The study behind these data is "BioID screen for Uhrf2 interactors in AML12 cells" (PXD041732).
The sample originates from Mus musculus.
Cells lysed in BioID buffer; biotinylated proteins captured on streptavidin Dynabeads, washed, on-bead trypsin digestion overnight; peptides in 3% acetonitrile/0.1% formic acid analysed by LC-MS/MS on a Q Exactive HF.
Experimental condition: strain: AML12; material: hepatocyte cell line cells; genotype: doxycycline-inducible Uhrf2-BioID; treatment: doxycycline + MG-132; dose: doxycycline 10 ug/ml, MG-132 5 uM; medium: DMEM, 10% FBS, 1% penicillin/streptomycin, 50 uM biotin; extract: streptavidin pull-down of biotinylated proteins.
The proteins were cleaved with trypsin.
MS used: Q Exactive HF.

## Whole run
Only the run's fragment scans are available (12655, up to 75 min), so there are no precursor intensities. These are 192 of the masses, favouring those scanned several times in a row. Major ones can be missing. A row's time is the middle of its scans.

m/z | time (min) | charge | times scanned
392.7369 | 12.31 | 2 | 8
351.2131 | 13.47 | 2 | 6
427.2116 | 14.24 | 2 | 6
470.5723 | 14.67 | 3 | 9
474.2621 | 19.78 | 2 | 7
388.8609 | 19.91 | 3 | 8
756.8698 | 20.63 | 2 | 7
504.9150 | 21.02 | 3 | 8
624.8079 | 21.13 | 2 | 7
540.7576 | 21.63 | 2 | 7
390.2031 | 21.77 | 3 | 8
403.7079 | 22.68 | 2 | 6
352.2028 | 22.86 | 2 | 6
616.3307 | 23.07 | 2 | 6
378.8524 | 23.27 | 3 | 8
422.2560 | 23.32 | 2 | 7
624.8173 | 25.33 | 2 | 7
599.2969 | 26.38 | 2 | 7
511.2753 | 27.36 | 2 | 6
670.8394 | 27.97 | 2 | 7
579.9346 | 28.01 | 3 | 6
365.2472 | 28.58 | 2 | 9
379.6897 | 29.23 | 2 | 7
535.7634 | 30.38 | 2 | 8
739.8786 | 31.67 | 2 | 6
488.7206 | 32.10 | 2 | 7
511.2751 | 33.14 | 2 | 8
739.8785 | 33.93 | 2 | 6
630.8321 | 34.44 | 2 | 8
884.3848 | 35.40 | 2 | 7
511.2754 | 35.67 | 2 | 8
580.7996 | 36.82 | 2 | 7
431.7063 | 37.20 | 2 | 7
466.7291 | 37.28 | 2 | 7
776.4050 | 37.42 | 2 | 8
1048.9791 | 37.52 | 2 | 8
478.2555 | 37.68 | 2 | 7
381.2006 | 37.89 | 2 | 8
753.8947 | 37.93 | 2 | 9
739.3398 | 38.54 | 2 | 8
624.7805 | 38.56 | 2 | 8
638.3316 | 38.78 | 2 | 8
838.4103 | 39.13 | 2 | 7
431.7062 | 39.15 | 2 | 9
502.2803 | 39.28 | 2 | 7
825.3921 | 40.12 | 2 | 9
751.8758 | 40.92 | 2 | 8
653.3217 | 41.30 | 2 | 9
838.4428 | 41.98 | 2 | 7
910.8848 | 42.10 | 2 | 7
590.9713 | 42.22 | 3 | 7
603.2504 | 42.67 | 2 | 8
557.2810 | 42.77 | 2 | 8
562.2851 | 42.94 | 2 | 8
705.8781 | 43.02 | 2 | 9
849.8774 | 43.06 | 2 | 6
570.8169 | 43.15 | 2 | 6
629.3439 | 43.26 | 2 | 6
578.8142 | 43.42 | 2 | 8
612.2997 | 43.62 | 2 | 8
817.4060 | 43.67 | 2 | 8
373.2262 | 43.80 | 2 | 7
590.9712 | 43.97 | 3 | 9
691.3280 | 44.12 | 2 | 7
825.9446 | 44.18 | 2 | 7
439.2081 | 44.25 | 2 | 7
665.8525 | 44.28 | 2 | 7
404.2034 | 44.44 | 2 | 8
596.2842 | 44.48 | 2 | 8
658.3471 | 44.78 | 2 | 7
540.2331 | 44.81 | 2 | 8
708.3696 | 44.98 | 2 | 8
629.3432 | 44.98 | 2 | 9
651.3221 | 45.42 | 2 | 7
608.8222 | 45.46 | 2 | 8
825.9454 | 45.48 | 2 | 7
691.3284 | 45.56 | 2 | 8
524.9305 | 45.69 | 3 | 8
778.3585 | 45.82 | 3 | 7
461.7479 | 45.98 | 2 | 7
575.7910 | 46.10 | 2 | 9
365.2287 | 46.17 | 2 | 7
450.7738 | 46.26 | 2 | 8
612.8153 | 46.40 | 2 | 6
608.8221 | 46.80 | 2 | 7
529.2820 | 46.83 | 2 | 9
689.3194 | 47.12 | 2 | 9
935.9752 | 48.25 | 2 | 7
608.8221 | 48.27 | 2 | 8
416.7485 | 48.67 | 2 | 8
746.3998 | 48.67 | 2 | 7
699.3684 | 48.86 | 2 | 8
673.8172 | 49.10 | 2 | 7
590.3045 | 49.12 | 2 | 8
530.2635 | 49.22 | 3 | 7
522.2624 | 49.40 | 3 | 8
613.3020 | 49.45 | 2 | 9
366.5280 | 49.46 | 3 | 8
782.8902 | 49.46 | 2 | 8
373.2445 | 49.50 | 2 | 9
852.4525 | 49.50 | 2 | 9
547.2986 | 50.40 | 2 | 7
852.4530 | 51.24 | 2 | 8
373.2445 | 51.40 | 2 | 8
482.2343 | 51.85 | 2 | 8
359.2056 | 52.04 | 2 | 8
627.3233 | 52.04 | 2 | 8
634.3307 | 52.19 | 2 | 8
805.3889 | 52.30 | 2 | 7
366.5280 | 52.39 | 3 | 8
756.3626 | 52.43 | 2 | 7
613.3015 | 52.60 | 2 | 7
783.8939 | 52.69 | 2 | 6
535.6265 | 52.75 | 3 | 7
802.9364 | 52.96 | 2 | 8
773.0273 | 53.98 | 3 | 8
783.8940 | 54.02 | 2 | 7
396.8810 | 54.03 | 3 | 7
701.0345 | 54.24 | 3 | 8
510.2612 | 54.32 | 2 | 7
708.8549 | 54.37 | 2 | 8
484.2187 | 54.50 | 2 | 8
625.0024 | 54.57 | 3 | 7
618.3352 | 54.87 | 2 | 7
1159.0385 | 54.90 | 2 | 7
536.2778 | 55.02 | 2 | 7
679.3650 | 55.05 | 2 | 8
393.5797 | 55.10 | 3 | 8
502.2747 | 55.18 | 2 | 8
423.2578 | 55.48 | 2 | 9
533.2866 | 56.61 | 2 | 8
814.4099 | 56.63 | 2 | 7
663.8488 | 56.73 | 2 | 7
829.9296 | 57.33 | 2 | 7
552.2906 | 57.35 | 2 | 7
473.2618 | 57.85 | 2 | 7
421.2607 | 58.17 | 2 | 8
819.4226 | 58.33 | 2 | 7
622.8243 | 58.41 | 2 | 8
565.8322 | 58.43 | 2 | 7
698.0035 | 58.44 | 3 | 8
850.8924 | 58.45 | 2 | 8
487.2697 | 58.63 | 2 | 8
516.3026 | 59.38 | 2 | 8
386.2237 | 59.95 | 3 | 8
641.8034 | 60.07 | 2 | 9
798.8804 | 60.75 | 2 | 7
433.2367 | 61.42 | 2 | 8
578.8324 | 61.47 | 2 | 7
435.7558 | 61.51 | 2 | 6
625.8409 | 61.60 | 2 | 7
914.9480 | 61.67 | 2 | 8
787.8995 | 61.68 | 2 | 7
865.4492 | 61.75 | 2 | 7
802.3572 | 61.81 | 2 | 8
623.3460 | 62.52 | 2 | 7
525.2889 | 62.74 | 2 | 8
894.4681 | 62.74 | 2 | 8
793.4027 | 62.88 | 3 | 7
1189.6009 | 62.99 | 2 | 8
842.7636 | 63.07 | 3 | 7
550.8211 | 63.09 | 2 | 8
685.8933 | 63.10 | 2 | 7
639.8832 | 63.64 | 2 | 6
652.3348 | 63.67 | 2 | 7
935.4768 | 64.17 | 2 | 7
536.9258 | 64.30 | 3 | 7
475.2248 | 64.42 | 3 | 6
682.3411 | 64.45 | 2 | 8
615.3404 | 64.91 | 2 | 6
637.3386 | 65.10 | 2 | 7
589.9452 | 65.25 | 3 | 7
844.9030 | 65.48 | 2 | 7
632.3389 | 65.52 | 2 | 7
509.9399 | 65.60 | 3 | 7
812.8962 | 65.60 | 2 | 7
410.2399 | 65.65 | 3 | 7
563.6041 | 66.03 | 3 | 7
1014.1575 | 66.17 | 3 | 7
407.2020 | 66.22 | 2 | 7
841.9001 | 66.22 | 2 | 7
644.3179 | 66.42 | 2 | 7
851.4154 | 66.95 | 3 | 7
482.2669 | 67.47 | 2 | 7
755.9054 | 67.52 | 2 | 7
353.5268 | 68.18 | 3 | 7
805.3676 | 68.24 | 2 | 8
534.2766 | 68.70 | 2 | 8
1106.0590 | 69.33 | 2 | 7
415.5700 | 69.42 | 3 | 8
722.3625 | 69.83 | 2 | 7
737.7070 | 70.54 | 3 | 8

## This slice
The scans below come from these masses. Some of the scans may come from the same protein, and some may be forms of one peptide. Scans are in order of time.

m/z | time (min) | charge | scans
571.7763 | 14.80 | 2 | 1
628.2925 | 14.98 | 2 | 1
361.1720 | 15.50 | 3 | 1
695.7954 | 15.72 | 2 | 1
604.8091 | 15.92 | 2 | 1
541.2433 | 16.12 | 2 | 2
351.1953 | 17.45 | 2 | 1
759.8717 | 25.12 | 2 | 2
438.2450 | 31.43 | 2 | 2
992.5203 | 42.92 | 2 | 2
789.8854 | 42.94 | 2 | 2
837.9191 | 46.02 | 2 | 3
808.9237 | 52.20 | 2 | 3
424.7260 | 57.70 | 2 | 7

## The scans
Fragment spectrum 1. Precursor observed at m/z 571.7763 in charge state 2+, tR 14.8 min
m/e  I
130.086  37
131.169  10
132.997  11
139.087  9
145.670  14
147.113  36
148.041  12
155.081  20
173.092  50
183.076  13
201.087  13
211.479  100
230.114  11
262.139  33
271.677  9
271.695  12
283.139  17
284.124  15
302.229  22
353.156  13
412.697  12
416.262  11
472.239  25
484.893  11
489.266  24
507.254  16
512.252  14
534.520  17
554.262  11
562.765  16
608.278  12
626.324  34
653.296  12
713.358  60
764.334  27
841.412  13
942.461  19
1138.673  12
Proposed peptide: EATQSHQVDK - 0.99
Fragment assignments:
| m/z | ion |
|---|---|
| 130.086 | y1-NH3 |
| 147.113 | y1 |
| 173.092 | a2 |
| 183.076 | b2-H2O |
| 201.087 | b2 |
| 230.114 | int(TQ) |
| 262.139 | y2 |
| 284.124 | b3-H2O |
| 353.156 | int(QSH) |
| 412.697 | y7-NH3++ |
| 472.239 | y4-NH3 |
| 489.266 | y4 |
| 507.254 | y9++ |
| 562.765 | p-H2O++ |
| 626.324 | y5 |
| 713.358 | y6 |
| 764.334 | b7-H2O |
| 841.412 | y7 |
| 942.461 | y8 |

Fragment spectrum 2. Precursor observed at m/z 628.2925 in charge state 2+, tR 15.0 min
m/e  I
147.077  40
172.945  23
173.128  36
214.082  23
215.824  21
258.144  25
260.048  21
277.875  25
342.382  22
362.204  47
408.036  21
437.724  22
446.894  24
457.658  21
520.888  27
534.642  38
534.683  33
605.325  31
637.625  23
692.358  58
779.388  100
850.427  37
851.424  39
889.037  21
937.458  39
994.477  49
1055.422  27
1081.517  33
Proposed peptide: SSSGSASSGSVSQK - 0.99
Fragment assignments:
| m/z | ion |
|---|---|
| 147.077 | a2 |
| 258.144 | y2-NH3 |
| 362.204 | y3 |
| 605.325 | y6 |
| 692.358 | y7 |
| 779.388 | y8 |
| 850.427 | y9 |
| 851.424 | y9 isotope |
| 937.458 | y10 |
| 994.477 | y11 |
| 1081.517 | y12 |

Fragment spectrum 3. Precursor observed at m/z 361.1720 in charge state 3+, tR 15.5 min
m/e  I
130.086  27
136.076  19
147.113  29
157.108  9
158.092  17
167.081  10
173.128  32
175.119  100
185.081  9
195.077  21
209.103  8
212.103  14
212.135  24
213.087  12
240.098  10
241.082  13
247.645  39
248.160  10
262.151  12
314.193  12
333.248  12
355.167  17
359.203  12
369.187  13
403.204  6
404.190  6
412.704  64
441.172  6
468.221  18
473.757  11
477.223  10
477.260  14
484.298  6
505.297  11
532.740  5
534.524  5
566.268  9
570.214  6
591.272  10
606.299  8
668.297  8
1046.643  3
Proposed peptide: QESNEYRR - 0.95
Fragment assignments:
| m/z | ion |
|---|---|
| 136.076 | imm(Y) |
| 157.108 | y1-H2O |
| 158.092 | y1-NH3 |
| 175.119 | y1 |
| 240.098 | b2-H2O |
| 241.082 | b2-NH3 |
| 247.645 | y3++ |
| 314.193 | y2-NH3 |
| 355.167 | p-H2O+++ |
| 369.187 | y5++ |
| 404.190 | y6-NH3++ |
| 412.704 | y6++ |
| 441.172 | b4-H2O |
| 468.221 | y7-H2O++ |
| 477.223 | y7++ |
| 477.260 | y3-NH3 |
| 570.214 | b5-H2O |
| 606.299 | y4-NH3 |

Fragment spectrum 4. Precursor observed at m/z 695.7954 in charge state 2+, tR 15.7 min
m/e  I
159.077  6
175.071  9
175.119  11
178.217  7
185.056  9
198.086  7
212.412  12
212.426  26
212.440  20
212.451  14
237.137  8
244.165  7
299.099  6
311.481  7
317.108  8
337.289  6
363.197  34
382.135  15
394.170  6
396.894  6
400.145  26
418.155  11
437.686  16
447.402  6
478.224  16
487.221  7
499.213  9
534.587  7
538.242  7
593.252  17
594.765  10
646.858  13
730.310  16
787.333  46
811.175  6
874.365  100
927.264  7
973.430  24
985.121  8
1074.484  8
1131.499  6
Proposed peptide: DSGGTVSGHDDTSR - 0.99
Fragment assignments:
| m/z | ion |
|---|---|
| 159.077 | int(GT) |
| 175.071 | a2 |
| 175.119 | y1 |
| 185.056 | b2-H2O |
| 299.099 | b4-H2O |
| 317.108 | b4 |
| 363.197 | y3 |
| 394.170 | y7++ |
| 400.145 | b5-H2O |
| 418.155 | b5 |
| 437.686 | y8++ |
| 478.224 | y4 |
| 487.221 | y9++ |
| 499.213 | b6-H2O |
| 593.252 | y5 |
| 594.765 | y12++ |
| 730.310 | y6 |
| 787.333 | y7 |
| 874.365 | y8 |
| 973.430 | y9 |
| 1074.484 | y10 |
| 1131.499 | y11 |

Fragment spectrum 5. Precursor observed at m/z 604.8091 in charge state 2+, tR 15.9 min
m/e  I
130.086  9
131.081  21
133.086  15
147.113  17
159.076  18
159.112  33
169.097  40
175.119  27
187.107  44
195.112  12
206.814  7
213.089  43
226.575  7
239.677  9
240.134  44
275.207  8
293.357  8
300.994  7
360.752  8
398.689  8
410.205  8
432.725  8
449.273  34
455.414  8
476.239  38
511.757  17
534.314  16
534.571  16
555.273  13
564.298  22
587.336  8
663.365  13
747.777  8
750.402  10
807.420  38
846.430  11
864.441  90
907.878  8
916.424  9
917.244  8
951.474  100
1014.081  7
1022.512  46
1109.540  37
Proposed peptide: VSASGGSVDSSKK - 0.99
Fragment assignments:
| m/z | ion |
|---|---|
| 130.086 | y1-NH3 |
| 131.081 | int(SA-CO) |
| 147.113 | y1 |
| 159.076 | int(SA) |
| 159.112 | a2 |
| 169.097 | b2-H2O |
| 187.107 | b2 |
| 240.134 | b3-H2O |
| 275.207 | y2 |
| 432.725 | y9++ |
| 449.273 | y4 |
| 476.239 | y10++ |
| 511.757 | y11++ |
| 555.273 | y12++ |
| 564.298 | y5 |
| 663.365 | y6 |
| 750.402 | y7 |
| 807.420 | y8 |
| 846.430 | y9-H2O |
| 864.441 | y9 |
| 951.474 | y10 |
| 1022.512 | y11 |
| 1109.540 | y12 |

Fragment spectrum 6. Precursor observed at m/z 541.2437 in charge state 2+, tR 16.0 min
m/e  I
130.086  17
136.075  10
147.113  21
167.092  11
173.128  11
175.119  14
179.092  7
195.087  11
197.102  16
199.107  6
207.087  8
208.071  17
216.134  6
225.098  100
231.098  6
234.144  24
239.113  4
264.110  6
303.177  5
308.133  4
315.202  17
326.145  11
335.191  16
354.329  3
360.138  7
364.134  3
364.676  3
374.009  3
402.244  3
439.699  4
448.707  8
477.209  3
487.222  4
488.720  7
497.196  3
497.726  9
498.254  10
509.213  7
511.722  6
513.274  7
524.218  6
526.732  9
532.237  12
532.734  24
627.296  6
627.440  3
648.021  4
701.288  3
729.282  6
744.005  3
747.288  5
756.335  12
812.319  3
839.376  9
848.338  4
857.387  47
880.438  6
Proposed peptide: SHTEEYTSK - 0.99
Fragment assignments:
| m/z | ion |
|---|---|
| 130.086 | y1-NH3 |
| 136.075 | imm(Y) |
| 147.113 | y1 |
| 197.102 | a2 |
| 207.087 | b2-H2O |
| 216.134 | y2-H2O |
| 225.098 | b2 |
| 231.098 | int(TE) |
| 234.144 | y2 |
| 239.113 | int(HT) |
| 308.133 | b3-H2O |
| 326.145 | b3 |
| 335.191 | y3 |
| 360.138 | int(TEE) |
| 488.720 | y8-H2O++ |
| 497.196 | int(HTEE) |
| 497.726 | y8++ |
| 498.254 | y4 |
| 532.237 | p-H2O++ |
| 532.734 | p-NH3++ |
| 627.296 | y5 |
| 729.282 | b6-H2O |
| 747.288 | b6 |
| 756.335 | y6 |
| 839.376 | y7-H2O |
| 848.338 | b7 |
| 857.387 | y7 |

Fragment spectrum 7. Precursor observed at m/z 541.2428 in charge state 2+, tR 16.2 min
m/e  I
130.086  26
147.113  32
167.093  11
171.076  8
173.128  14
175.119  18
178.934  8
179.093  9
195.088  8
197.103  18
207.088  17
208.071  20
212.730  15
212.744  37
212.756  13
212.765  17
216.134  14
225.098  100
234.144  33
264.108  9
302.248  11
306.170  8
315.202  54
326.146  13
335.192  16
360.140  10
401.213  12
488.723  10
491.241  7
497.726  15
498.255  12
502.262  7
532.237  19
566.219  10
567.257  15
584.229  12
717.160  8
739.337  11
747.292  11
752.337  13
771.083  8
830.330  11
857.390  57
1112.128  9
Same precursor as scan 6 and at about the same time. Recurring here: that scan's b3, b6, y1, y2, y3, y4, y7 and y8++.
Proposed peptide: SHTEEYTSK - 0.99
Fragment assignments:
| m/z | ion |
|---|---|
| 130.086 | y1-NH3 |
| 147.113 | y1 |
| 197.103 | a2 |
| 207.088 | b2-H2O |
| 216.134 | y2-H2O |
| 225.098 | b2 |
| 234.144 | y2 |
| 326.146 | b3 |
| 335.192 | y3 |
| 360.140 | int(TEE) |
| 488.723 | y8-H2O++ |
| 497.726 | y8++ |
| 498.255 | y4 |
| 532.237 | p-H2O++ |
| 566.219 | b5-H2O |
| 584.229 | b5 |
| 747.292 | b6 |
| 830.330 | b7-H2O |
| 857.390 | y7 |

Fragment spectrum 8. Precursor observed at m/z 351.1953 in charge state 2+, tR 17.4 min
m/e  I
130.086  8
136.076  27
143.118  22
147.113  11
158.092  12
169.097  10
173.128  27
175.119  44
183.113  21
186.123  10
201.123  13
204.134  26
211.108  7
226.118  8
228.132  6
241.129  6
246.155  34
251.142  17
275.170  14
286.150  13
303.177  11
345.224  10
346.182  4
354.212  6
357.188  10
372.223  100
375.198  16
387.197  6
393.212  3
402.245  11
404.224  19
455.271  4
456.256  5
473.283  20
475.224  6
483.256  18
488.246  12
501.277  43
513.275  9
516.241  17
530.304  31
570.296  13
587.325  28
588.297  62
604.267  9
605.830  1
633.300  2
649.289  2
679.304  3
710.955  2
Proposed peptide: ISEPAGK - 0.99
Fragment assignments:
| m/z | ion |
|---|---|
| 130.086 | y1-NH3 |
| 147.113 | y1 |
| 169.097 | int(PA) |
| 173.128 | a2 |
| 183.113 | b2-H2O |
| 186.123 | y2-H2O |
| 201.123 | b2 |
| 204.134 | y2 |
| 226.118 | int(PAG) |
| 275.170 | y3 |
| 354.212 | y4-H2O |
| 372.223 | y4 |
| 483.256 | y5-H2O |
| 588.297 | y6 |
Apparently also in the isolation window: TREEYEAR, charge 3, m/z 351.84; its peaks: y1 175.119, y2 246.155, y3 375.198, b3 387.197, b4 516.241, b5 679.304

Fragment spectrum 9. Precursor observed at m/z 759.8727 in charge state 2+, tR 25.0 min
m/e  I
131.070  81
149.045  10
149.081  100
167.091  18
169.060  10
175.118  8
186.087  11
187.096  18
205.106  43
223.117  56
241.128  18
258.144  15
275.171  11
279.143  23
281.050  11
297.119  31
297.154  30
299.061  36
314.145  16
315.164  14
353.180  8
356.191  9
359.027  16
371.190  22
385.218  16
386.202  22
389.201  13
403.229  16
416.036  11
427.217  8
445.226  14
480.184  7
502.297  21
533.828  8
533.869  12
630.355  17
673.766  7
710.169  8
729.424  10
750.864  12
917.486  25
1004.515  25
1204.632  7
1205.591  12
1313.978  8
Proposed peptide: QGQSNSGMVQVQQK - 0.99
Fragment assignments:
| m/z | ion |
|---|---|
| 169.060 | b2-NH3 |
| 186.087 | b2 |
| 258.144 | y2-NH3 |
| 275.171 | y2 |
| 297.119 | b3-NH3 |
| 314.145 | b3 |
| 356.191 | int(QVQ) |
| 385.218 | y3-H2O |
| 386.202 | y3-NH3 |
| 403.229 | y3 |
| 502.297 | y4 |
| 630.355 | y5 |
| 729.424 | y6 |
| 750.864 | p-H2O++ |
| 917.486 | y8 |
| 1004.515 | y9 |
| 1205.591 | y11 |

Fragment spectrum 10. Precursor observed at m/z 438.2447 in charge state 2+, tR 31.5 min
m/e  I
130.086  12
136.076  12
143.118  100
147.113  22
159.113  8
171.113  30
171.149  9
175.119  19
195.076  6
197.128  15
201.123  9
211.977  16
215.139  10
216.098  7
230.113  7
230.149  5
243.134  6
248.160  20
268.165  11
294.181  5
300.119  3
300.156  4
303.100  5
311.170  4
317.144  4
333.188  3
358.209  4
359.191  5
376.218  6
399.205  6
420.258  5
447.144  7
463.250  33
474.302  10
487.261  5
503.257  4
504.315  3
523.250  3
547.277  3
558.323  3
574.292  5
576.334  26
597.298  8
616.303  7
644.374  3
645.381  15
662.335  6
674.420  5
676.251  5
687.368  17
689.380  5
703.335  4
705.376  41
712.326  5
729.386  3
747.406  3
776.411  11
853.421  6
Proposed peptide: GLELSQTK - 0.99
Fragment assignments:
| m/z | ion |
|---|---|
| 130.086 | y1-NH3 |
| 143.118 | a2 |
| 147.113 | y1 |
| 171.113 | b2 |
| 201.123 | int(LS) |
| 215.139 | int(LE-CO) |
| 216.098 | int(SQ) |
| 230.113 | int(QT) |
| 230.149 | y2-H2O |
| 243.134 | int(LE) |
| 248.160 | y2 |
| 300.156 | b3 |
| 317.144 | int(SQT) |
| 358.209 | y3-H2O |
| 359.191 | y3-NH3 |
| 376.218 | y3 |
| 463.250 | y4 |
| 558.323 | y5-H2O |
| 576.334 | y5 |
| 687.368 | y6-H2O |
| 705.376 | y6 |

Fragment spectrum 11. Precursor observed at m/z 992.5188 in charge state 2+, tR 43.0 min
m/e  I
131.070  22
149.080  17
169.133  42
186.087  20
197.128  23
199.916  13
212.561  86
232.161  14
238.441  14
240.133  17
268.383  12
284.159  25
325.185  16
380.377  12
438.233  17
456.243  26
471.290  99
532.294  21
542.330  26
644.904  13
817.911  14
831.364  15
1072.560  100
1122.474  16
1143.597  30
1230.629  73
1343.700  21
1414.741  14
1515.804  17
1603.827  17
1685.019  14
Proposed peptide: GQPVSTAISAPSTASSAPVQK - 0.90
Fragment assignments:
| m/z | ion |
|---|---|
| 169.133 | int(PV-CO) |
| 186.087 | b2 |
| 197.128 | int(PV) |
| 284.159 | int(PVS) |
| 325.185 | int(QPV) |
| 456.243 | int(PVSTA) |
| 471.290 | y4 |
| 542.330 | y5 |
| 1072.560 | y11 |
| 1143.597 | y12 |
| 1230.629 | y13 |
| 1343.700 | y14 |
| 1414.741 | y15 |
| 1515.804 | y16 |

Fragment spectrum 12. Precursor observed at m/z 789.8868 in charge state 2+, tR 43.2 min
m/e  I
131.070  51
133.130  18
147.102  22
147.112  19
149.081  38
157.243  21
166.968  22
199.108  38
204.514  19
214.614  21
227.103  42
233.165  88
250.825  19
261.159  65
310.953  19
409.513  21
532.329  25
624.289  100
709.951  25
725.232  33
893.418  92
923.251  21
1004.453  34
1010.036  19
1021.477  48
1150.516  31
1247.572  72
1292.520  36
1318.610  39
Proposed peptide: FIAPEQGGESVESTK - 0.90
Fragment assignments:
| m/z | ion |
|---|---|
| 147.112 | y1 |
| 199.108 | int(PE-CO) |
| 227.103 | int(PE) |
| 233.165 | a2 |
| 261.159 | b2 |
| 624.289 | y12++ |
| 893.418 | y9 |
| 1004.453 | y10-NH3 |
| 1021.477 | y10 |
| 1150.516 | y11 |
| 1247.572 | y12 |
| 1318.610 | y13 |

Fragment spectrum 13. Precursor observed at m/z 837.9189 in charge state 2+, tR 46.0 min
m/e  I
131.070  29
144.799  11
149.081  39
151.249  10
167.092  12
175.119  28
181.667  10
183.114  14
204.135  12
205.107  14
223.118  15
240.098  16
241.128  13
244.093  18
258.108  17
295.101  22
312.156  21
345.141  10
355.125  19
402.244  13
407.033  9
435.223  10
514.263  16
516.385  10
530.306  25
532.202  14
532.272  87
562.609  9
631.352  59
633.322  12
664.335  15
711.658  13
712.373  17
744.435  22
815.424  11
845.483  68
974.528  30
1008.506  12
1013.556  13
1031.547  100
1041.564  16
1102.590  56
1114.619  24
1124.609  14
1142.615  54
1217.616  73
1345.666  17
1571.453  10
Proposed peptide: LSEQDAGETITQQVR - 0.99
Fragment assignments:
| m/z | ion |
|---|---|
| 175.119 | y1 |
| 183.114 | b2-H2O |
| 240.098 | int(EQ-H2O) |
| 244.093 | int(QD) |
| 258.108 | int(EQ) |
| 312.156 | b3-H2O |
| 345.141 | int(SEQ) |
| 402.244 | y3 |
| 530.306 | y4 |
| 631.352 | y5 |
| 664.335 | y12-H2O++ |
| 744.435 | y6 |
| 845.483 | y7 |
| 974.528 | y8 |
| 1031.547 | y9 |
| 1102.590 | y10 |
| 1217.616 | y11 |
| 1345.666 | y12 |

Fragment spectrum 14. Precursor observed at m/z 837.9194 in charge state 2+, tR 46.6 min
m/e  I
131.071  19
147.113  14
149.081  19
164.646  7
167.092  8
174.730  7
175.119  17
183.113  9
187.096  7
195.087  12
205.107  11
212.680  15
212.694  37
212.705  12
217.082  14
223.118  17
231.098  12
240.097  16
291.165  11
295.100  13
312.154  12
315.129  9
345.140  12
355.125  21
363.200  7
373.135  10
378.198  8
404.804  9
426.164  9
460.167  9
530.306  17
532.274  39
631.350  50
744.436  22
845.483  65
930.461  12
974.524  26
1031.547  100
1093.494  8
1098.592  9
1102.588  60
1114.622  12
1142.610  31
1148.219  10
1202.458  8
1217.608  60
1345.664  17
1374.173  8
Same precursor as scan 13. The peaks in common include scan 13's y5, y6, y7, y8, y9, y10, y11 and y12.
Proposed peptide: LSEQDAGETITQQVR - 0.99
Fragment assignments:
| m/z | ion |
|---|---|
| 175.119 | y1 |
| 183.113 | b2-H2O |
| 217.082 | int(SE) |
| 231.098 | int(ET) |
| 312.154 | b3-H2O |
| 315.129 | int(QDA) |
| 345.140 | int(SEQ) |
| 355.125 | int(EQD-H2O) |
| 373.135 | int(EQD) |
| 460.167 | int(SEQD) |
| 530.306 | y4 |
| 631.350 | y5 |
| 744.436 | y6 |
| 845.483 | y7 |
| 974.524 | y8 |
| 1031.547 | y9 |
| 1102.588 | y10 |
| 1217.608 | y11 |
| 1345.664 | y12 |

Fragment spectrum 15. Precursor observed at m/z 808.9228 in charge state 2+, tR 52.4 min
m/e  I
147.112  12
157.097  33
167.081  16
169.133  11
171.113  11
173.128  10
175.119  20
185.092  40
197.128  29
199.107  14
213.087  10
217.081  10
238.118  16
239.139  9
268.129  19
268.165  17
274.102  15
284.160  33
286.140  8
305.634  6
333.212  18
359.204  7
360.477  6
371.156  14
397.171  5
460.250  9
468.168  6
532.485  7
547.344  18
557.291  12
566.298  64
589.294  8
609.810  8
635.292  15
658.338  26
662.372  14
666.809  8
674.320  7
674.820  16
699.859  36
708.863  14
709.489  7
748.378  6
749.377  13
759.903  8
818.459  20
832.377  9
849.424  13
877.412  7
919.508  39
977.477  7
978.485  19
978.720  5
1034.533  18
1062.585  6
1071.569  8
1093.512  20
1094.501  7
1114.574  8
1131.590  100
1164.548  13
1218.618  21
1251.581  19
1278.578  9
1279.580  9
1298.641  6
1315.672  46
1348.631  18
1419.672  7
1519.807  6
Proposed peptide: LSTPSPDTGVDTISVK - 0.99
Fragment assignments:
| m/z | ion |
|---|---|
| 147.112 | y1 |
| 157.097 | int(GV) |
| 167.081 | int(PS-H2O) |
| 171.113 | int(TP-CO) |
| 173.128 | a2 |
| 185.092 | int(PS) |
| 199.107 | int(TP) |
| 213.087 | int(PD) |
| 217.081 | int(DT) |
| 268.129 | int(STP-H2O) |
| 274.102 | int(DTG) |
| 284.160 | b3-H2O |
| 286.140 | int(STP) |
| 333.212 | y3 |
| 371.156 | int(PDTG) |
| 397.171 | int(PSPD) |
| 547.344 | y5 |
| 557.291 | y11-H2O++ |
| 566.298 | y11++ |
| 609.810 | y12++ |
| 658.338 | y13++ |
| 662.372 | y6 |
| 699.859 | y14-H2O++ |
| 708.863 | y14++ |
| 818.459 | y8 |
| 919.508 | y9 |
| 1034.533 | y10 |
| 1131.590 | y11 |
| 1218.618 | y12 |
| 1298.641 | y13-NH3 |
| 1315.672 | y13 |

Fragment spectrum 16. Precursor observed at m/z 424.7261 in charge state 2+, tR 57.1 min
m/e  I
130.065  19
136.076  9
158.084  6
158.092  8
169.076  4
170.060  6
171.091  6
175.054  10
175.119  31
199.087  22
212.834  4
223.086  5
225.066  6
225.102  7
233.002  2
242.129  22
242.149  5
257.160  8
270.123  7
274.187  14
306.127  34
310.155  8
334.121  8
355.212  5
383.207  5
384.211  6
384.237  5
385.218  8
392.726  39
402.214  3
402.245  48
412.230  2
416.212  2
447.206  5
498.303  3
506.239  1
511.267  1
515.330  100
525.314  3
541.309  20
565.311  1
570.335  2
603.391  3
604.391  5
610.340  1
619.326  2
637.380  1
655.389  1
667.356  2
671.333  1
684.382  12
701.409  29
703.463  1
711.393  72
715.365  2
Proposed peptide: no reliable match

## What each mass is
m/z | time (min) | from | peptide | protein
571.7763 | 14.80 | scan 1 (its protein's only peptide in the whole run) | EATQSHQVDK | Atad5 (rests on one peptide)
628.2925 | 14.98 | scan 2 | SSSGSASSGSVSQK | Med1
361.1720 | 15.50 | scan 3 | QESNEYRR | Vim
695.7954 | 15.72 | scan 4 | DSGGTVSGHDDTSR | Cenpc
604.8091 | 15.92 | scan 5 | VSASGGSVDSSKK | Med1
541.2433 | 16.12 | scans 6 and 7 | SHTEEYTSK | Cenpc
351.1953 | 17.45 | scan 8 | ISEPAGK | Bptf
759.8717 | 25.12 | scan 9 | QGQSNSGMVQVQQK | Bptf
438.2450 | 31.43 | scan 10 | GLELSQTK | Bptf
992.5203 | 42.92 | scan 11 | GQPVSTAISAPSTASSAPVQK | Bptf
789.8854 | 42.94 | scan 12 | FIAPEQGGESVESTK | Bptf
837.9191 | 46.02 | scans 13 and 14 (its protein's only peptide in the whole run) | LSEQDAGETITQQVR | Zfp84 (rests on one peptide)
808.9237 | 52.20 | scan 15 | LSTPSPDTGVDTISVK | Bptf
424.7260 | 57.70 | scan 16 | unknown | -

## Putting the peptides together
- Scans 2 and 5: 2 peptides of Mediator of RNA polymerase II transcription subunit 1 (Med1, Q925J9). These scans cover residues 1247-1260 and 1367-1379 of its 1575 residues.
- Scans 4, 6 and 7: 2 peptides of Centromere protein C (Cenpc, P49452). These scans cover residues 563-576 and 619-627 of its 906 residues.
- Scans 8, 9, 10, 11, 12 and 15: 6 peptides of Bromodomain PHD finger transcription factor (Bptf, E9Q6A7). These scans cover residues 1206-1220, 1332-1346, 1647-1662, 2006-2019 and 2111-2131 of its 2921 residues.